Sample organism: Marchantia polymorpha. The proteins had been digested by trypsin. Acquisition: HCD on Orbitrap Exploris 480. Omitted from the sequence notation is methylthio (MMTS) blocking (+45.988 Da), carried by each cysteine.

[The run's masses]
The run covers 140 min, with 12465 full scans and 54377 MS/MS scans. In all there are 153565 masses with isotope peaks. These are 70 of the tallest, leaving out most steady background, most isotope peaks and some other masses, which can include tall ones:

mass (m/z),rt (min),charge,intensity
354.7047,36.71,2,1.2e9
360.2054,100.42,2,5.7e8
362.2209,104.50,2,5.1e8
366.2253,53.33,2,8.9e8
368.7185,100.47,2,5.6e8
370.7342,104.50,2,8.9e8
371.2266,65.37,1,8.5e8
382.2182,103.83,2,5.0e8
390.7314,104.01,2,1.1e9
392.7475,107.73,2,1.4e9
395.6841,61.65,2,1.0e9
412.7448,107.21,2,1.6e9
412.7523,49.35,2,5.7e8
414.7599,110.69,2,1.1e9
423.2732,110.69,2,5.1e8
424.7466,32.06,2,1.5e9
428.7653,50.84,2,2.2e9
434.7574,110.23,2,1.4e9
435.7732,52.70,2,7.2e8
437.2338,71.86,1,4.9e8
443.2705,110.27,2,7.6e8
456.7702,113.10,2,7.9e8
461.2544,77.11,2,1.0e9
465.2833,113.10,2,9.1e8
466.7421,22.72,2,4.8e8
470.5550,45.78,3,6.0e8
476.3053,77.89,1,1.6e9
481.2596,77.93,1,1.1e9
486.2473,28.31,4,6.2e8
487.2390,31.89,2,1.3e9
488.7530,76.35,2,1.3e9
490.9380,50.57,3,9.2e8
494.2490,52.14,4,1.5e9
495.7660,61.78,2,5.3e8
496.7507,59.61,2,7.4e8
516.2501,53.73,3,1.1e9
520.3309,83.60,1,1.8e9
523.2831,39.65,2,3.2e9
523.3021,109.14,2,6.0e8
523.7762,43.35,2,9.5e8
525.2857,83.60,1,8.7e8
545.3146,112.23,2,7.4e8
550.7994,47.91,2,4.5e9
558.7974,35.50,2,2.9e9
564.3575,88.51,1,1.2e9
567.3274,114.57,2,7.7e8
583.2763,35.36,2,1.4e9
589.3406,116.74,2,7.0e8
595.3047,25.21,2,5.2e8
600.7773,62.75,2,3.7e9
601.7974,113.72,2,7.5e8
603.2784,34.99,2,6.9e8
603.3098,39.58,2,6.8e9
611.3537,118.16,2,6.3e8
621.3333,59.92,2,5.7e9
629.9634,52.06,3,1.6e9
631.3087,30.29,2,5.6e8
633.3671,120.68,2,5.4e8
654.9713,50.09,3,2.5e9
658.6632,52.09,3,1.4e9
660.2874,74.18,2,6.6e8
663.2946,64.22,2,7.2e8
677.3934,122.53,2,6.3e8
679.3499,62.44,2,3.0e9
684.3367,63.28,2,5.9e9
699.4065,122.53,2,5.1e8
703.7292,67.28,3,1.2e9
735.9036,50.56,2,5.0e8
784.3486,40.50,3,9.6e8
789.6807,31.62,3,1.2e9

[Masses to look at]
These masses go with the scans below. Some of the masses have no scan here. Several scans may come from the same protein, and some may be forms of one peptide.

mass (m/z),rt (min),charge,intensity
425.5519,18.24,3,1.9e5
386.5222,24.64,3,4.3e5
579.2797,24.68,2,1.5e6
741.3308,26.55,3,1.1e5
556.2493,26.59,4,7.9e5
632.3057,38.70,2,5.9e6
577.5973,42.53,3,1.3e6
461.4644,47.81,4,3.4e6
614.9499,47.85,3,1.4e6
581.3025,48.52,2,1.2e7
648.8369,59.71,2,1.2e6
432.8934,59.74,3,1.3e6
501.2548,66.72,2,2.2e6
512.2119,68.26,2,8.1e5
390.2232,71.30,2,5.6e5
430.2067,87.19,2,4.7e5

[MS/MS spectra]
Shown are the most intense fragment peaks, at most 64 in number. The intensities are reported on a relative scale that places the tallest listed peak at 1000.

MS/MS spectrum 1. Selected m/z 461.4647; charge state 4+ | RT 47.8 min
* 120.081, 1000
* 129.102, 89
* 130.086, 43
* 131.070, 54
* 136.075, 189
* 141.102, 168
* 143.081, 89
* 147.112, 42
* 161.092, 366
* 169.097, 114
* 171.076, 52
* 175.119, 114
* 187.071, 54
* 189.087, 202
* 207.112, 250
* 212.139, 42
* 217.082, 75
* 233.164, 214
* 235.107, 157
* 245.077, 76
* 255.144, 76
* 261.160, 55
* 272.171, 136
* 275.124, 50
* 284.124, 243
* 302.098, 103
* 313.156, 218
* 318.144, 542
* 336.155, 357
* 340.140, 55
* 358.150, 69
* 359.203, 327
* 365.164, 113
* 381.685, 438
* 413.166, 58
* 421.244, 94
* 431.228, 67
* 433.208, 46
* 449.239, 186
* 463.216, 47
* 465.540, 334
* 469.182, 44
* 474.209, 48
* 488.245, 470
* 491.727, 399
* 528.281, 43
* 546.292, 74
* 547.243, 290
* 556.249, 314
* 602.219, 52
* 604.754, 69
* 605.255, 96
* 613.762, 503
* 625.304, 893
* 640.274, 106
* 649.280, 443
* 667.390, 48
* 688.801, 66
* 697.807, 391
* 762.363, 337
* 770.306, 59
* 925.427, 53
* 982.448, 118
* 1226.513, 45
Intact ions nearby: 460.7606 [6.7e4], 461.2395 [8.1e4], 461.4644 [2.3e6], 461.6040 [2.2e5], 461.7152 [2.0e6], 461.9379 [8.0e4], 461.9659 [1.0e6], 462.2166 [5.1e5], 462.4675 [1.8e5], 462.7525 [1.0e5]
First choice: TSFLPADEGYHHESPR
Estimated confidence: 0.99
Protein: PLAC8 family protein (Mp_5g18280, A0AAF6BJP2)
Fragment matches: 175.119 [y1] | 272.171 [y2] | 359.203 [y3] | 488.245 [y4] | 625.304 [y5] | 313.156 [y5^2] | 762.363 [y6] | 381.685 [y6^2] | 925.427 [y7] | 463.216 [y7^2] | 982.448 [y8] | 491.727 [y8^2] | 556.249 [y9^2] | 1226.513 [y10] | 613.762 [y10^2] | 649.280 [y11^2] | 697.807 [y12^2] | 465.540 [y12^3] | 189.087 [b2] | 336.155 [b3] | 449.239 [b4] | 546.292 [b5] | 255.144 [y2-NH3] | 547.243 [y9-H2O^2] | 604.754 [y10-H2O^2] | 640.274 [y11-H2O^2] | 688.801 [y12-H2O^2] | 171.076 [b2-H2O] | 318.144 [b3-H2O] | 431.228 [b4-H2O] | 528.281 [b5-H2O] | 161.092 [a2] | 421.244 [a4] | 141.102 [int(PA-CO)] | 169.097 [int(PA)] | 187.071 [int(AD)] | 207.112 [int(SF-CO)] | 217.082 [int(ES)] | 233.164 [int(FL-CO)] | 235.107 [int(SF)] | 245.077 [int(DE)] | 261.160 [int(FL)] | 275.124 [int(HH)] | 284.124 [int(PAD)] | 302.098 [int(DEG)] | 358.150 [int(GYH)] | 413.166 [int(PADE)] | 120.081 [immonium F] | 136.075 [immonium Y] | 605.255 [y10-H2O^2 isotope]

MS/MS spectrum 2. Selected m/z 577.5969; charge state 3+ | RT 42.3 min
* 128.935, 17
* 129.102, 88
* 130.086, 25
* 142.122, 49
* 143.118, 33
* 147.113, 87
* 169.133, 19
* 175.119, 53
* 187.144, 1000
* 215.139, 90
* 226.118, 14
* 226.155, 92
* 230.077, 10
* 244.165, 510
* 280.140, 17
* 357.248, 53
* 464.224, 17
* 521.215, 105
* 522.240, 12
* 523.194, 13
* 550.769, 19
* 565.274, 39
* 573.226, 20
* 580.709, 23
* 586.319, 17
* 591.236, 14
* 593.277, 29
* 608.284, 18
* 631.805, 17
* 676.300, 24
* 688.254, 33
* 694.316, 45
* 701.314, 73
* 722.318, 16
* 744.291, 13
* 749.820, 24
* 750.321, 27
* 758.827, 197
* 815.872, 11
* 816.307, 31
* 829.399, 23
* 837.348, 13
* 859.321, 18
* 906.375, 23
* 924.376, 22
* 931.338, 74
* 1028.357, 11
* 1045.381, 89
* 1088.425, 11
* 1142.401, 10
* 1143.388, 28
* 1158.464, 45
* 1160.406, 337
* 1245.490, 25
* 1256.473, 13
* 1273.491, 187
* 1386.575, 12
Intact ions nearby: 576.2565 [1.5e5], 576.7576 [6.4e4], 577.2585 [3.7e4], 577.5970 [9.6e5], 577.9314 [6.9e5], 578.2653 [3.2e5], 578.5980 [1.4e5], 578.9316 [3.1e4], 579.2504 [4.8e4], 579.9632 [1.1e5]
First choice: TIDGEDRN[+0.9840]GADNDLPK
Estimated confidence: 0.98
Protein: PLAC8 family protein (Mp_5g18280, A0AAF6BJP2)
Fragment matches: 147.113 [y1] | 244.165 [y2] | 357.248 [y3] | 586.319 [y5] | 829.399 [y8] | 550.769 [y10^2] | 608.284 [y11^2] | 701.314 [y13^2] | 758.827 [y14^2] | 215.139 [b2] | 129.102 [y1-H2O] | 130.086 [y1-NH3] | 226.155 [y2-H2O] | 749.820 [y14-H2O^2] | 750.321 [y14-NH3^2] | 187.144 [a2] | 230.077 [int(DN)]

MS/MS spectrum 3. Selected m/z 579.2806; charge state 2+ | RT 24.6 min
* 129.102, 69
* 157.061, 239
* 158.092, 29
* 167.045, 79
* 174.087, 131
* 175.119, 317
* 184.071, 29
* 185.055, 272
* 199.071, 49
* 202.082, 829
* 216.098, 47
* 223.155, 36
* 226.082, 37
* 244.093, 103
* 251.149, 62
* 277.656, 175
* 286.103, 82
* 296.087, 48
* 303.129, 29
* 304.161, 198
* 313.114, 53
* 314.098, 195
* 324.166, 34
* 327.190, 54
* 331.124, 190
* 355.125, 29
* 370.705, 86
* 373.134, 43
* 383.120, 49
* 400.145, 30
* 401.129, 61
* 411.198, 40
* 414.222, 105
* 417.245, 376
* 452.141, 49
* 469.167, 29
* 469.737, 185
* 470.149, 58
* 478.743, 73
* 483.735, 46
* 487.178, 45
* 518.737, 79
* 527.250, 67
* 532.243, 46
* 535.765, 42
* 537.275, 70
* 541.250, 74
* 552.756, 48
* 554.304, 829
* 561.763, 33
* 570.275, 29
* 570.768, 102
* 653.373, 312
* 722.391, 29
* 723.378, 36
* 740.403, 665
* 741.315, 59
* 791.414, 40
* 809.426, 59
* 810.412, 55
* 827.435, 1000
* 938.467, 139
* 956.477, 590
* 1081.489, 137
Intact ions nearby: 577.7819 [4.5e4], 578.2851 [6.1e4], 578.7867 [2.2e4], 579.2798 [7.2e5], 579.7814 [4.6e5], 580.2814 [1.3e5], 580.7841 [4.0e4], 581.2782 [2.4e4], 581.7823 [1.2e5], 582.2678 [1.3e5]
First choice: SNESSVHLER
Estimated confidence: 0.99
Protein: PLAC8 family protein (Mp_5g18280, A0AAF6BJP2)
Fragment matches: 175.119 [y1] | 304.161 [y2] | 417.245 [y3] | 554.304 [y4] | 653.373 [y5] | 327.190 [y5^2] | 740.403 [y6] | 370.705 [y6^2] | 827.435 [y7] | 414.222 [y7^2] | 956.477 [y8] | 478.743 [y8^2] | 535.765 [y9^2] | 202.082 [b2] | 331.124 [b3] | 741.315 [b7] | 158.092 [y1-NH3] | 537.275 [y4-NH3] | 722.391 [y6-H2O] | 723.378 [y6-NH3] | 809.426 [y7-H2O] | 810.412 [y7-NH3] | 938.467 [y8-H2O] | 469.737 [y8-H2O^2] | 527.250 [y9-NH3^2] | 184.071 [b2-H2O] | 185.055 [b2-NH3] | 313.114 [b3-H2O] | 314.098 [b3-NH3] | 400.145 [b4-H2O] | 401.129 [b4-NH3] | 487.178 [b5-H2O] | 174.087 [a2] | 303.129 [a3] | 570.275 [prec-H2O^2] | 570.768 [prec-NH3^2] | 216.098 [int(NE-CO)] | 223.155 [int(HL-CO)] | 226.082 [int(NE-H2O)] | 244.093 [int(NE)] | 251.149 [int(HL)] | 324.166 [int(SVH)] | 411.198 [int(SSVH)]

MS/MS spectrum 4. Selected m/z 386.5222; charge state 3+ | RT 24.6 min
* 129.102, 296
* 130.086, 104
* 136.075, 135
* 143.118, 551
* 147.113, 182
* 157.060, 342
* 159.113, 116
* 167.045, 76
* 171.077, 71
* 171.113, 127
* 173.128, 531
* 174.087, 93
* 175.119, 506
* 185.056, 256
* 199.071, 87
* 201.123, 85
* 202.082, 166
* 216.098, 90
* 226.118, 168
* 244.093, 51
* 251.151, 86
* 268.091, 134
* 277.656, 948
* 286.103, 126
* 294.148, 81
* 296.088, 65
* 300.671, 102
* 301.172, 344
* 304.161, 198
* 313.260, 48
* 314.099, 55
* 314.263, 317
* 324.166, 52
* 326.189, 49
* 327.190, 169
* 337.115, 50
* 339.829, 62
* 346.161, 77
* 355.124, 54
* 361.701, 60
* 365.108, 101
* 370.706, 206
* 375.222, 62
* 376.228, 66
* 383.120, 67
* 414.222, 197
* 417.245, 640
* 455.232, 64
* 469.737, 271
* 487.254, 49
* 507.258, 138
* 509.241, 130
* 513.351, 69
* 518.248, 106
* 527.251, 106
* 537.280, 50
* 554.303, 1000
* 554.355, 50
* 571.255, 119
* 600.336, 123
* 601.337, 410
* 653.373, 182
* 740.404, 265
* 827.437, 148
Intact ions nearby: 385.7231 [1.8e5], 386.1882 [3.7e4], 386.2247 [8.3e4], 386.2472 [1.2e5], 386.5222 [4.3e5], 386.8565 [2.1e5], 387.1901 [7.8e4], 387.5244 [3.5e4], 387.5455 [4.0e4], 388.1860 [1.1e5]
Same neutral mass as scan 3, in a different charge state and at about the same time. Shared peaks include that scan's y3, y4, y5, y5^2, y6, y6^2, y7 and y7^2.
First choice: SNESSVHLER
Estimated confidence: 0.99
Protein: PLAC8 family protein (Mp_5g18280, A0AAF6BJP2)
Fragment matches: 175.119 [y1] | 304.161 [y2] | 417.245 [y3] | 554.303 [y4] | 277.656 [y4^2] | 653.373 [y5] | 327.190 [y5^2] | 740.404 [y6] | 370.706 [y6^2] | 827.437 [y7] | 414.222 [y7^2] | 202.082 [b2] | 537.280 [y4-NH3] | 361.701 [y6-H2O^2] | 469.737 [y8-H2O^2] | 527.251 [y9-NH3^2] | 185.056 [b2-NH3] | 314.099 [b3-NH3] | 174.087 [a2] | 216.098 [int(NE-CO)] | 244.093 [int(NE)] | 251.151 [int(HL)] | 324.166 [int(SVH)]

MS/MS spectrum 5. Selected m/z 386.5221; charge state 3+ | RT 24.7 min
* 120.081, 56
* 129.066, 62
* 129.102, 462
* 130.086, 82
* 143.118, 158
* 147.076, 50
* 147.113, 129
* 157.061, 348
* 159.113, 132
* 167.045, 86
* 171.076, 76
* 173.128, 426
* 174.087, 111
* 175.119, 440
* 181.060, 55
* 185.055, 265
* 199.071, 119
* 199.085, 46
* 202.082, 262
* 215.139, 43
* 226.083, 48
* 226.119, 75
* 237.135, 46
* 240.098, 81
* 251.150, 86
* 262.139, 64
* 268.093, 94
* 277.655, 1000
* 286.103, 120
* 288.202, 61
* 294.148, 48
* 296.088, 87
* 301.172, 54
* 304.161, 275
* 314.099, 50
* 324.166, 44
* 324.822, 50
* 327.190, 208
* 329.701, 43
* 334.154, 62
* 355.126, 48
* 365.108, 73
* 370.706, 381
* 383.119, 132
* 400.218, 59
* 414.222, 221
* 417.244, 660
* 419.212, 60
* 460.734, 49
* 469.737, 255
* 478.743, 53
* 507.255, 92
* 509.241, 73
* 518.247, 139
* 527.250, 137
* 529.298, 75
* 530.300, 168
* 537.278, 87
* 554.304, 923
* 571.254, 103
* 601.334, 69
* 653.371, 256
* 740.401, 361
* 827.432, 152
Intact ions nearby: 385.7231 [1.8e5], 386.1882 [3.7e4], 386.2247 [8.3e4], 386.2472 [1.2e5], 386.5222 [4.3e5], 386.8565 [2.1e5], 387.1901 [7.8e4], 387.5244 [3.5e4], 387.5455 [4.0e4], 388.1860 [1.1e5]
The same precursor as scan 4 and at about the same time. The peaks in common include scan 4's y4, y4^2, y5, y5^2, y6, y6^2, y7 and y7^2.
First choice: SNESSVHLER
Estimated confidence: 0.99
Protein: PLAC8 family protein (Mp_5g18280, A0AAF6BJP2)
Fragment matches: 175.119 [y1] | 304.161 [y2] | 417.244 [y3] | 554.304 [y4] | 277.655 [y4^2] | 653.371 [y5] | 327.190 [y5^2] | 740.401 [y6] | 370.706 [y6^2] | 827.432 [y7] | 414.222 [y7^2] | 478.743 [y8^2] | 202.082 [b2] | 400.218 [y3-NH3] | 537.278 [y4-NH3] | 469.737 [y8-H2O^2] | 527.250 [y9-NH3^2] | 185.055 [b2-NH3] | 314.099 [b3-NH3] | 174.087 [a2] | 237.135 [int(VH)] | 251.150 [int(HL)] | 324.166 [int(SVH)]

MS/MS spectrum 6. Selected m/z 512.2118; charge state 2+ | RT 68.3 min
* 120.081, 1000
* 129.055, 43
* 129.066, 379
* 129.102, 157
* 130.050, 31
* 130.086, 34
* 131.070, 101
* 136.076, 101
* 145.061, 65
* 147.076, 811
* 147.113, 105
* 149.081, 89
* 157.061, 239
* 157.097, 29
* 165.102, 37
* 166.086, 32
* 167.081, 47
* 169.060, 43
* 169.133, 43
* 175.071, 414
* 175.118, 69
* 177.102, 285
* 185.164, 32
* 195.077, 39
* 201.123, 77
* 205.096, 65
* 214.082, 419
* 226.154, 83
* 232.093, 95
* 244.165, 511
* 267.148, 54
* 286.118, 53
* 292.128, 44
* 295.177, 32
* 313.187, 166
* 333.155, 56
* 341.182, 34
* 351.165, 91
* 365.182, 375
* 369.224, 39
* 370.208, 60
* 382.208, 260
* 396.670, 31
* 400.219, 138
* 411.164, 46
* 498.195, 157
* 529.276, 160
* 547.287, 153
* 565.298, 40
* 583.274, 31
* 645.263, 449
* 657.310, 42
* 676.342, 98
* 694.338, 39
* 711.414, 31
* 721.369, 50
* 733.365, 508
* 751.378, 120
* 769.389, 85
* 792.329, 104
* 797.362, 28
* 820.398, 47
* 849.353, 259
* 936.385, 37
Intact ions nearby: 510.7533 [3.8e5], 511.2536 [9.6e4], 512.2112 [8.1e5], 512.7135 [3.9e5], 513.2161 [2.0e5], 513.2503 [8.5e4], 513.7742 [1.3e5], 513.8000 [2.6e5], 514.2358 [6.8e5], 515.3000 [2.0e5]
First choice: SSGFFSS[+79.9663]PK
Estimated confidence: 0.99
Protein: PLAC8 family protein (Mp_5g18280, A0AAF6BJP2)
Fragment matches: 147.113 [y1] | 244.165 [y2] | 411.164 [y3] | 498.195 [y4] | 645.263 [y5] | 792.329 [y6] | 396.670 [y6^2] | 849.353 [y7] | 936.385 [y8] | 175.071 [b2] | 232.093 [b3] | 129.102 [y1-H2O] | 130.086 [y1-NH3] | 226.154 [y2-H2O] | 313.187 [y3-H3PO4] | 400.219 [y4-H3PO4] | 547.287 [y5-H3PO4] | 751.378 [y7-H3PO4] | 157.061 [b2-H2O] | 214.082 [b3-H2O] | 147.076 [a2] | 145.061 [int(SG)] | 177.102 [int(GF-CO)] | 205.096 [int(GF)] | 292.128 [int(SGF)] | 120.081 [immonium F]

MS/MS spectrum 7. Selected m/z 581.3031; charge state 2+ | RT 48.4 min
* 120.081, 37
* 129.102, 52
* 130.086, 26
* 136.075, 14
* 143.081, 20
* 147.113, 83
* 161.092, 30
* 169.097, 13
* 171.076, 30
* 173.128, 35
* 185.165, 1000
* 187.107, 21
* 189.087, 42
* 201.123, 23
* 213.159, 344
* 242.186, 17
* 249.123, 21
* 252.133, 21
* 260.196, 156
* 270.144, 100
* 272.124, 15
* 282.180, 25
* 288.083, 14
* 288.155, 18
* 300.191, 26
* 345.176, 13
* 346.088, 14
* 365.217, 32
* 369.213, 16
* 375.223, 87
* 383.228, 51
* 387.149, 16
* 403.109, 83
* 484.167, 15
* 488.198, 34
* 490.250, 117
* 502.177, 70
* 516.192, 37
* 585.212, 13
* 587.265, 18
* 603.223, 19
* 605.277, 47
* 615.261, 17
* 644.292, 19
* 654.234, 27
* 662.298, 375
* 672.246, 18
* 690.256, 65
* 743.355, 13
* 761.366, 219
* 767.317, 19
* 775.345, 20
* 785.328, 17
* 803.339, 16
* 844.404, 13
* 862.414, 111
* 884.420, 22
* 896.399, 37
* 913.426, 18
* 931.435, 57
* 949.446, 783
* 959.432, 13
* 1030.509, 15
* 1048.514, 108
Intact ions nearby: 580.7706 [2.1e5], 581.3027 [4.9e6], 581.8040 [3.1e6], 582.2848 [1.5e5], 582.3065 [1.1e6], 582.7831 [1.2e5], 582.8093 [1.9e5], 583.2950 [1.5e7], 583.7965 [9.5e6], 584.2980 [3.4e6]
First choice: IVSTVGDDDLK
Estimated confidence: 0.99
Protein: PLAC8 family protein (Mp_5g18280, A0AAF6BJP2)
Fragment matches: 147.113 [y1] | 260.196 [y2] | 375.223 [y3] | 490.250 [y4] | 605.277 [y5] | 662.298 [y6] | 761.366 [y7] | 862.414 [y8] | 949.446 [y9] | 1048.514 [y10] | 213.159 [b2] | 300.191 [b3] | 129.102 [y1-H2O] | 130.086 [y1-NH3] | 242.186 [y2-H2O] | 587.265 [y5-H2O] | 644.292 [y6-H2O] | 743.355 [y7-H2O] | 844.404 [y8-H2O] | 931.435 [y9-H2O] | 1030.509 [y10-H2O] | 282.180 [b3-H2O] | 383.228 [b4-H2O] | 185.165 [a2] | 161.092 [int(ST-CO)] | 169.097 [int(VS-H2O)] | 171.076 [int(ST-H2O)] | 173.128 [int(TV-CO)] | 187.107 [int(VS)] | 189.087 [int(ST)] | 201.123 [int(TV)] | 270.144 [int(VST-H2O)] | 272.124 [int(VGD)] | 288.083 [int(GDD)] | 288.155 [int(VST)] | 345.176 [int(STVG)] | 346.088 [int(DDD)] | 387.149 [int(VGDD)] | 403.109 [int(GDDD)]

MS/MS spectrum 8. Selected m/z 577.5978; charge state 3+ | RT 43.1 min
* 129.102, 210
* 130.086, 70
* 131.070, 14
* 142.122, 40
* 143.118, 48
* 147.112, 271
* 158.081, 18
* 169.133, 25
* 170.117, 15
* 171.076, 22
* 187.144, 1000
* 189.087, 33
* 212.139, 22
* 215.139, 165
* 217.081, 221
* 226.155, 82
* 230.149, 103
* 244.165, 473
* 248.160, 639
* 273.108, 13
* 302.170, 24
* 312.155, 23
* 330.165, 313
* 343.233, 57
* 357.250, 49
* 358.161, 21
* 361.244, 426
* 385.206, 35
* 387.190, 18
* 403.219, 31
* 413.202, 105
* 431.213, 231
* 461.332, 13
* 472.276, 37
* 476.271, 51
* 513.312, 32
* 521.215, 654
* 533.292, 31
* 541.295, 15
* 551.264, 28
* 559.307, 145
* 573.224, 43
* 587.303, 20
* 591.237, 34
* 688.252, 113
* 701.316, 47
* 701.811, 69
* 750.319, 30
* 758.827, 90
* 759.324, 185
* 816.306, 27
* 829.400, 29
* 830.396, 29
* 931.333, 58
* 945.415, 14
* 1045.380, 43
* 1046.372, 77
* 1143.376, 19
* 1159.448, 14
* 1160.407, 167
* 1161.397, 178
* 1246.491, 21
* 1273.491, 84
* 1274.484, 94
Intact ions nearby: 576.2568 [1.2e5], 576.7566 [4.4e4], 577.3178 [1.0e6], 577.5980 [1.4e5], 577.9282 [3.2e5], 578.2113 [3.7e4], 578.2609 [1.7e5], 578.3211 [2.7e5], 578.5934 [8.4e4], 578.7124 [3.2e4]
Same precursor as scan 2. A modification may sit on another residue here, which would move the fragments between the two sites. The peaks in common include scan 2's b2, y1, y2, y3, y13^2 and y14^2.
First choice: TIDGEDRNGADN[+0.9840]DLPK
Estimated confidence: 0.70
Other contenders: TIDGEDRN[+0.9840]GADNDLPK [0.25]
Protein: PLAC8 family protein (Mp_5g18280, A0AAF6BJP2)
Fragment matches under the best match: 147.112 [y1] | 244.165 [y2] | 357.250 [y3] | 472.276 [y4] | 587.303 [y5] | 701.316 [y13^2] | 758.827 [y14^2] | 215.139 [b2] | 330.165 [b3] | 387.190 [b4] | 129.102 [y1-H2O] | 130.086 [y1-NH3] | 226.155 [y2-H2O] | 750.319 [y14-NH3^2] | 312.155 [b3-H2O] | 187.144 [a2] | 302.170 [a3] | 701.811 [y13^2 isotope]

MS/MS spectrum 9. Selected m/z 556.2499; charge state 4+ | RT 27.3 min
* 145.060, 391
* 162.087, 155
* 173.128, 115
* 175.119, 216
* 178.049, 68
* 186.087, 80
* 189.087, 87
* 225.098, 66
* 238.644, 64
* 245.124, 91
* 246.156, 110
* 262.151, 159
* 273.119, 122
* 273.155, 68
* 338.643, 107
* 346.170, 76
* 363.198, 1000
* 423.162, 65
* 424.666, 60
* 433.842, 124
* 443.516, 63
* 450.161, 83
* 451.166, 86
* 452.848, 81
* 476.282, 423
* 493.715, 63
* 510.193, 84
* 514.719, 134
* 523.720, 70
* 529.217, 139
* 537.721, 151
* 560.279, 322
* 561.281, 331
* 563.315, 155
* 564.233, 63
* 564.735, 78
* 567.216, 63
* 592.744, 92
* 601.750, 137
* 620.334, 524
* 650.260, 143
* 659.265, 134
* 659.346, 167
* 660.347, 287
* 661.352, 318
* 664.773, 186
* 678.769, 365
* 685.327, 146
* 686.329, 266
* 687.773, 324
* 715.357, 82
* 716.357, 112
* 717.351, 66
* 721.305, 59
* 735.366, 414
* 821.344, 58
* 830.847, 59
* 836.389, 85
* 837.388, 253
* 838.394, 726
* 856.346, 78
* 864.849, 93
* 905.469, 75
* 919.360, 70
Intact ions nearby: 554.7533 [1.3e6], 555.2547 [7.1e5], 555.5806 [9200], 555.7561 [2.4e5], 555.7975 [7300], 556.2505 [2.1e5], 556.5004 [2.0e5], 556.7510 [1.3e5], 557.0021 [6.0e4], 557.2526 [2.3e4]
First choice: ESSHSGHGSAHAGN[+0.9840]GLDGSITSR
Estimated confidence: 0.98
Protein: PLAC8 family protein (Mp_5g18280, A0AAF6BJP2)
Fragment matches: 175.119 [y1] | 262.151 [y2] | 363.198 [y3] | 476.282 [y4] | 238.644 [y4^2] | 563.315 [y5] | 620.334 [y6] | 735.366 [y7] | 905.469 [y9] | 537.721 [b11^2] | 601.750 [b13^2] | 659.265 [b14^2] | 687.773 [b15^2] | 245.124 [y2-NH3] | 346.170 [y3-NH3] | 273.155 [y5-H2O^2] | 717.351 [y7-H2O] | 423.162 [b4-H2O] | 510.193 [b5-H2O] | 567.216 [b6-H2O] | 424.666 [b9-H2O^2] | 919.360 [b10-H2O] | 564.233 [b12-H2O^2] | 592.744 [b13-H2O^2] | 650.260 [b14-H2O^2] | 678.769 [b15-H2O^2] | 821.344 [b18-H2O^2] | 864.849 [b19-H2O^2] | 189.087 [a2] | 145.060 [int(SG)] | 225.098 [int(SH)] | 564.735 [b12-H2O^2 isotope]

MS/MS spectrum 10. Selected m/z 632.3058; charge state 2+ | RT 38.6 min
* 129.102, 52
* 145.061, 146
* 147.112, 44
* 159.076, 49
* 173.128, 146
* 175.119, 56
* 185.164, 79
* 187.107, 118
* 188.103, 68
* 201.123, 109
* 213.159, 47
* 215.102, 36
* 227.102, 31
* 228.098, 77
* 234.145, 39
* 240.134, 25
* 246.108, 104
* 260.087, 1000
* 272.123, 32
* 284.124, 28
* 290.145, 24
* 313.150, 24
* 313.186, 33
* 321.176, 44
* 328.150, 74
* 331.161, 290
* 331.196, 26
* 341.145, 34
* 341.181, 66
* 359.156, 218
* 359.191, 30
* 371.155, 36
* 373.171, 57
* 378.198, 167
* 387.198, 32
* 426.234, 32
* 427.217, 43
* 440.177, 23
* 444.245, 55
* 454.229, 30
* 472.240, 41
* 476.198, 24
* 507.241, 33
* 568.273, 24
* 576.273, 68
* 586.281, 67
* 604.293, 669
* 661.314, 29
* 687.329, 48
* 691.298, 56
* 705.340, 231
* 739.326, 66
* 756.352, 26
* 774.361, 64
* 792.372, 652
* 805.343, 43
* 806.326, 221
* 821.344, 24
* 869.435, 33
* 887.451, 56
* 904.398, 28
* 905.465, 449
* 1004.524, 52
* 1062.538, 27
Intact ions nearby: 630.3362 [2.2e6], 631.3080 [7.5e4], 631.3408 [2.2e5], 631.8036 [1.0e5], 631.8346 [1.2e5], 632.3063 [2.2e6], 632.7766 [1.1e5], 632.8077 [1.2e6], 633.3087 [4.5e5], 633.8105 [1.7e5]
First choice: SGDVLSTPEGSSK
Estimated confidence: 0.99
Protein: PLAC8 family protein (Mp_5g18280, A0AAF6BJP2)
Fragment matches: 147.112 [y1] | 234.145 [y2] | 321.176 [y3] | 378.198 [y4] | 507.241 [y5] | 604.293 [y6] | 705.340 [y7] | 792.372 [y8] | 905.465 [y9] | 1004.524 [y10] | 145.061 [b2] | 260.087 [b3] | 359.156 [b4] | 472.240 [b5] | 129.102 [y1-H2O] | 586.281 [y6-H2O] | 687.329 [y7-H2O] | 774.361 [y8-H2O] | 887.451 [y9-H2O] | 341.145 [b4-H2O] | 454.229 [b5-H2O] | 331.161 [a4] | 444.245 [a5] | 173.128 [int(LS-CO)] | 185.164 [int(VL-CO)] | 187.107 [int(DV-CO)] | 201.123 [int(LS)] | 213.159 [int(VL)] | 215.102 [int(DV)] | 227.102 [int(PE)] | 272.123 [int(GDV)] | 284.124 [int(PEG)] | 328.150 [int(TPE)] | 371.155 [int(PEGS)]

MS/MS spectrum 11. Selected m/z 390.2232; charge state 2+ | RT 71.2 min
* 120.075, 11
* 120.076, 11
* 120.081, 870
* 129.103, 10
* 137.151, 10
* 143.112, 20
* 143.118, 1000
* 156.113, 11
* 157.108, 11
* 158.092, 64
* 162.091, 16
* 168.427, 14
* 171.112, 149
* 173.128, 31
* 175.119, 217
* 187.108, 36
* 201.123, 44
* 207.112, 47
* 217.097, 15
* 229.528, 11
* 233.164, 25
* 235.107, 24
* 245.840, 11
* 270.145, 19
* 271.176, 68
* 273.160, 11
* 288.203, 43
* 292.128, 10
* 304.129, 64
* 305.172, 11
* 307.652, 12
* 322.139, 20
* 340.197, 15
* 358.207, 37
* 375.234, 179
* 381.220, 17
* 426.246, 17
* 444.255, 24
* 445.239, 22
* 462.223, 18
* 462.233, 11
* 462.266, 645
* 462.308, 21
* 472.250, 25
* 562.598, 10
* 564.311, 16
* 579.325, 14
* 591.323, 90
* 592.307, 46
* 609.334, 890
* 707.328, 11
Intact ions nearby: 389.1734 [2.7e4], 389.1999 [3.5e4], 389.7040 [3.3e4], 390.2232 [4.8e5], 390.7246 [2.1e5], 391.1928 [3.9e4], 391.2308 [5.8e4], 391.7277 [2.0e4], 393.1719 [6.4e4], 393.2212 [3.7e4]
First choice: GLFSSLR
Estimated confidence: 0.98
Protein: PLAC8 family protein (Mp_5g18280, A0AAF6BJP2)
Fragment matches: 175.119 [y1] | 288.203 [y2] | 375.234 [y3] | 462.266 [y4] | 609.334 [y5] | 305.172 [y5^2] | 171.112 [b2] | 157.108 [y1-H2O] | 158.092 [y1-NH3] | 271.176 [y2-NH3] | 358.207 [y3-NH3] | 444.255 [y4-H2O] | 445.239 [y4-NH3] | 591.323 [y5-H2O] | 592.307 [y5-NH3] | 143.118 [a2] | 381.220 [prec-H2O^2] | 173.128 [int(SL-CO)] | 201.123 [int(SL)] | 207.112 [int(FS-CO)] | 217.097 [int(FS-H2O)] | 235.107 [int(FS)] | 304.129 [int(FSS-H2O)] | 322.139 [int(FSS)] | 120.081 [immonium F]

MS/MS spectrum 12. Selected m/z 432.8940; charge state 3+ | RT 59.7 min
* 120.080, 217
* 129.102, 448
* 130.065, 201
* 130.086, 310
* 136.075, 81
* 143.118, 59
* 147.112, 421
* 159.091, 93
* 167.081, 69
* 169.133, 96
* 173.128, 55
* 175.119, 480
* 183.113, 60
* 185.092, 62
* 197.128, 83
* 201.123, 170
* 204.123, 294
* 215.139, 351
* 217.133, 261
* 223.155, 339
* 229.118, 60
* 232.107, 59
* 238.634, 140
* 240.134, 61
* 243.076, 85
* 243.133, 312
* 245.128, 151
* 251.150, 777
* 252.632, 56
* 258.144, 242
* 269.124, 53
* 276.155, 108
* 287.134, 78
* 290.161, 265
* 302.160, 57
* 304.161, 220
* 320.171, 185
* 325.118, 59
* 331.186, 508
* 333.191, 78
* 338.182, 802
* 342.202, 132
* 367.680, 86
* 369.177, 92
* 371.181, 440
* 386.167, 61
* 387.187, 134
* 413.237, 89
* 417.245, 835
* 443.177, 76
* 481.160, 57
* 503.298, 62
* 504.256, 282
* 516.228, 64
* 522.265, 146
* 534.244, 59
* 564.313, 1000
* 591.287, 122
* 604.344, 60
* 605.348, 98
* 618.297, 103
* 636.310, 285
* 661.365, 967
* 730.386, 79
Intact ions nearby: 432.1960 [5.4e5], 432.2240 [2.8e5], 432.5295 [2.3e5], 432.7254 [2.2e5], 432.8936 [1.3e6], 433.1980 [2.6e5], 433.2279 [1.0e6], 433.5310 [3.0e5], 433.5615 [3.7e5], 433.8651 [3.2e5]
First choice: HLSPSNPFLER
Estimated confidence: 0.99
Protein: PLAC8 family protein (Mp_5g18280, A0AAF6BJP2)
Fragment matches: 175.119 [y1] | 304.161 [y2] | 417.245 [y3] | 564.313 [y4] | 661.365 [y5] | 331.186 [y5^2] | 251.150 [b2] | 338.182 [b3] | 522.265 [b5] | 636.310 [b6] | 287.134 [y2-NH3] | 320.171 [b3-H2O] | 504.256 [b5-H2O] | 252.632 [b5-H2O^2] | 618.297 [b6-H2O] | 223.155 [a2] | 167.081 [int(SP-H2O)] | 173.128 [int(LS-CO)] | 183.113 [int(LS-H2O)] | 185.092 [int(SP)] | 201.123 [int(LS)] | 215.139 [int(LE-CO)] | 217.133 [int(PF-CO)] | 243.133 [int(LE)] | 245.128 [int(PF)] | 386.167 [int(SPSN)] | 120.080 [immonium F]

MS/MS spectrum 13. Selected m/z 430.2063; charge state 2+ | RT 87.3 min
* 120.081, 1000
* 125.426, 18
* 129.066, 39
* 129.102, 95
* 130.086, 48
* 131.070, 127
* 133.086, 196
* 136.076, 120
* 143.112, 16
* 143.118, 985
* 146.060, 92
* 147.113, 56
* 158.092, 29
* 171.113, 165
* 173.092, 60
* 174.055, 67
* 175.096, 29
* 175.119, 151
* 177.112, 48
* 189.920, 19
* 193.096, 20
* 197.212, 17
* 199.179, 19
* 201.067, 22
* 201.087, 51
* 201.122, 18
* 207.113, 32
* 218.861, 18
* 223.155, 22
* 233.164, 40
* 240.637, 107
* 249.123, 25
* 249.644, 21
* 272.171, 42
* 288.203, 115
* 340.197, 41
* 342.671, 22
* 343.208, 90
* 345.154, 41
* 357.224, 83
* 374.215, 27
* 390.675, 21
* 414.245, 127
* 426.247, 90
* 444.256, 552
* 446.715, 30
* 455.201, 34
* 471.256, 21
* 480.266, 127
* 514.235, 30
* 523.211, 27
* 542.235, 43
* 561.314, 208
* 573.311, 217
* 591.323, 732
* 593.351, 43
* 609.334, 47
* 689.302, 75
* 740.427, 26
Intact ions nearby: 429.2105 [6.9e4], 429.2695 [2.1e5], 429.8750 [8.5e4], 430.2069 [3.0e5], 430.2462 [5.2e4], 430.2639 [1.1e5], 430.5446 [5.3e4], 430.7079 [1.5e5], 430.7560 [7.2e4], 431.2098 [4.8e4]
Against scan 11, this peptide measures about 79.97 Da heavier. Shared peaks include that scan's b2, y1 and y2. Shifted by that mass, divided by the ion's charge: scan 11's y3 to 455.201, y4 to 542.235, y5 to 689.302, y5^2 to 345.154.
First choice: GLFSS[+79.9663]LR
Estimated confidence: 0.95
Protein: PLAC8 family protein (Mp_5g18280, A0AAF6BJP2)
Fragment matches: 175.119 [y1] | 288.203 [y2] | 455.201 [y3] | 542.235 [y4] | 689.302 [y5] | 345.154 [y5^2] | 171.113 [b2] | 158.092 [y1-NH3] | 357.224 [y3-H3PO4] | 444.256 [y4-H3PO4] | 591.323 [y5-H3PO4] | 143.118 [a2] | 120.081 [immonium F]

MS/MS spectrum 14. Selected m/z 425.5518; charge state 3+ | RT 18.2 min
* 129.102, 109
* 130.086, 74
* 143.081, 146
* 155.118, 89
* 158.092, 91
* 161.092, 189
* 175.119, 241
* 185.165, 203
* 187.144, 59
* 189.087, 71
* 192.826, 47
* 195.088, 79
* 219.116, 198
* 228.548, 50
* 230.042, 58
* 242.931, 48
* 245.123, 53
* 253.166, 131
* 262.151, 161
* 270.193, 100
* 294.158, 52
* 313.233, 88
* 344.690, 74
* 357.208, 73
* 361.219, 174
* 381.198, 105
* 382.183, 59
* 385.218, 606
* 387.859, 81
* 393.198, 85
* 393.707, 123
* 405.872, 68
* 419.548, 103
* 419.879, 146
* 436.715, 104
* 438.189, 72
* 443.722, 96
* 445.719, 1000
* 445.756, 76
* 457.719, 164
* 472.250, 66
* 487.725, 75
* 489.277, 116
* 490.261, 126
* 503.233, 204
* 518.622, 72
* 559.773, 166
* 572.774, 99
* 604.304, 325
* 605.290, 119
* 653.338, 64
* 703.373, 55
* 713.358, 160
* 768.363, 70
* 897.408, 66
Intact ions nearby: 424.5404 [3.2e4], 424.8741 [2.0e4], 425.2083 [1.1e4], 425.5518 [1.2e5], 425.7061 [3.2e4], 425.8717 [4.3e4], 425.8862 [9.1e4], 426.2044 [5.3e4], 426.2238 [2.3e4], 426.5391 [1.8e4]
First choice: LRDERDEVSR
Estimated confidence: 0.99
Protein: PLAC8 family protein (Mp_5g18280, A0AAF6BJP2)
Fragment matches: 175.119 [y1] | 262.151 [y2] | 361.219 [y3] | 490.261 [y4] | 605.290 [y5] | 381.198 [y6^2] | 445.719 [y7^2] | 503.233 [y8^2] | 387.859 [y9^3] | 270.193 [b2] | 385.218 [b3] | 393.198 [b6^2] | 457.719 [b7^2] | 158.092 [y1-NH3] | 245.123 [y2-NH3] | 472.250 [y4-H2O] | 436.715 [y7-H2O^2] | 572.774 [y9-NH3^2] | 253.166 [b2-NH3] | 653.338 [b5-NH3] | 768.363 [b6-NH3] | 897.408 [b7-NH3] | 419.548 [prec-H2O^3] | 419.879 [prec-NH3^3]

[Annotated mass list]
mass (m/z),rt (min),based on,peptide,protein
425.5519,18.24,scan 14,LRDERDEVSR,PLAC8 family protein (A0AAF6BJP2)
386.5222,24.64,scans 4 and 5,SNESSVHLER,PLAC8 family protein (A0AAF6BJP2)
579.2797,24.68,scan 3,SNESSVHLER,PLAC8 family protein (A0AAF6BJP2)
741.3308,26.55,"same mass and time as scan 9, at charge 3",ESSHSGHGSAHAGN[+0.9840]GLDGSITSR,PLAC8 family protein (A0AAF6BJP2)
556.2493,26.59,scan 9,ESSHSGHGSAHAGN[+0.9840]GLDGSITSR,PLAC8 family protein (A0AAF6BJP2)
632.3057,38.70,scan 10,SGDVLSTPEGSSK,PLAC8 family protein (A0AAF6BJP2)
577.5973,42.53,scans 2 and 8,TIDGEDRN[+0.9840]GADNDLPK,PLAC8 family protein (A0AAF6BJP2)
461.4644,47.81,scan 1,TSFLPADEGYHHESPR,PLAC8 family protein (A0AAF6BJP2)
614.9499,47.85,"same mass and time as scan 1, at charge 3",TSFLPADEGYHHESPR,PLAC8 family protein (A0AAF6BJP2)
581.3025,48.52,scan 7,IVSTVGDDDLK,PLAC8 family protein (A0AAF6BJP2)
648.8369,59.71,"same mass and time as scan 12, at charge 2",HLSPSNPFLER,PLAC8 family protein (A0AAF6BJP2)
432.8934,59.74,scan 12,HLSPSNPFLER,PLAC8 family protein (A0AAF6BJP2)
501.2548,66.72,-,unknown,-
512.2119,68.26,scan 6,SSGFFSS[+79.9663]PK,PLAC8 family protein (A0AAF6BJP2)
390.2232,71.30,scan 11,GLFSSLR,PLAC8 family protein (A0AAF6BJP2)
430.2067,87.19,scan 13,GLFSS[+79.9663]LR,PLAC8 family protein (A0AAF6BJP2)

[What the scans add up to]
- Scans 1, 2, 3, 4, 5, 6, 7, 8, 9, 10, 11, 12, 13 and 14: 10 peptides of PLAC8 family protein (Mp_5g18280, A0AAF6BJP2). These scans cover residues 2-17, 25-31, 34-46, 49-57, 95-104, 597-619, 633-642 and 700-737 of its 879 residues.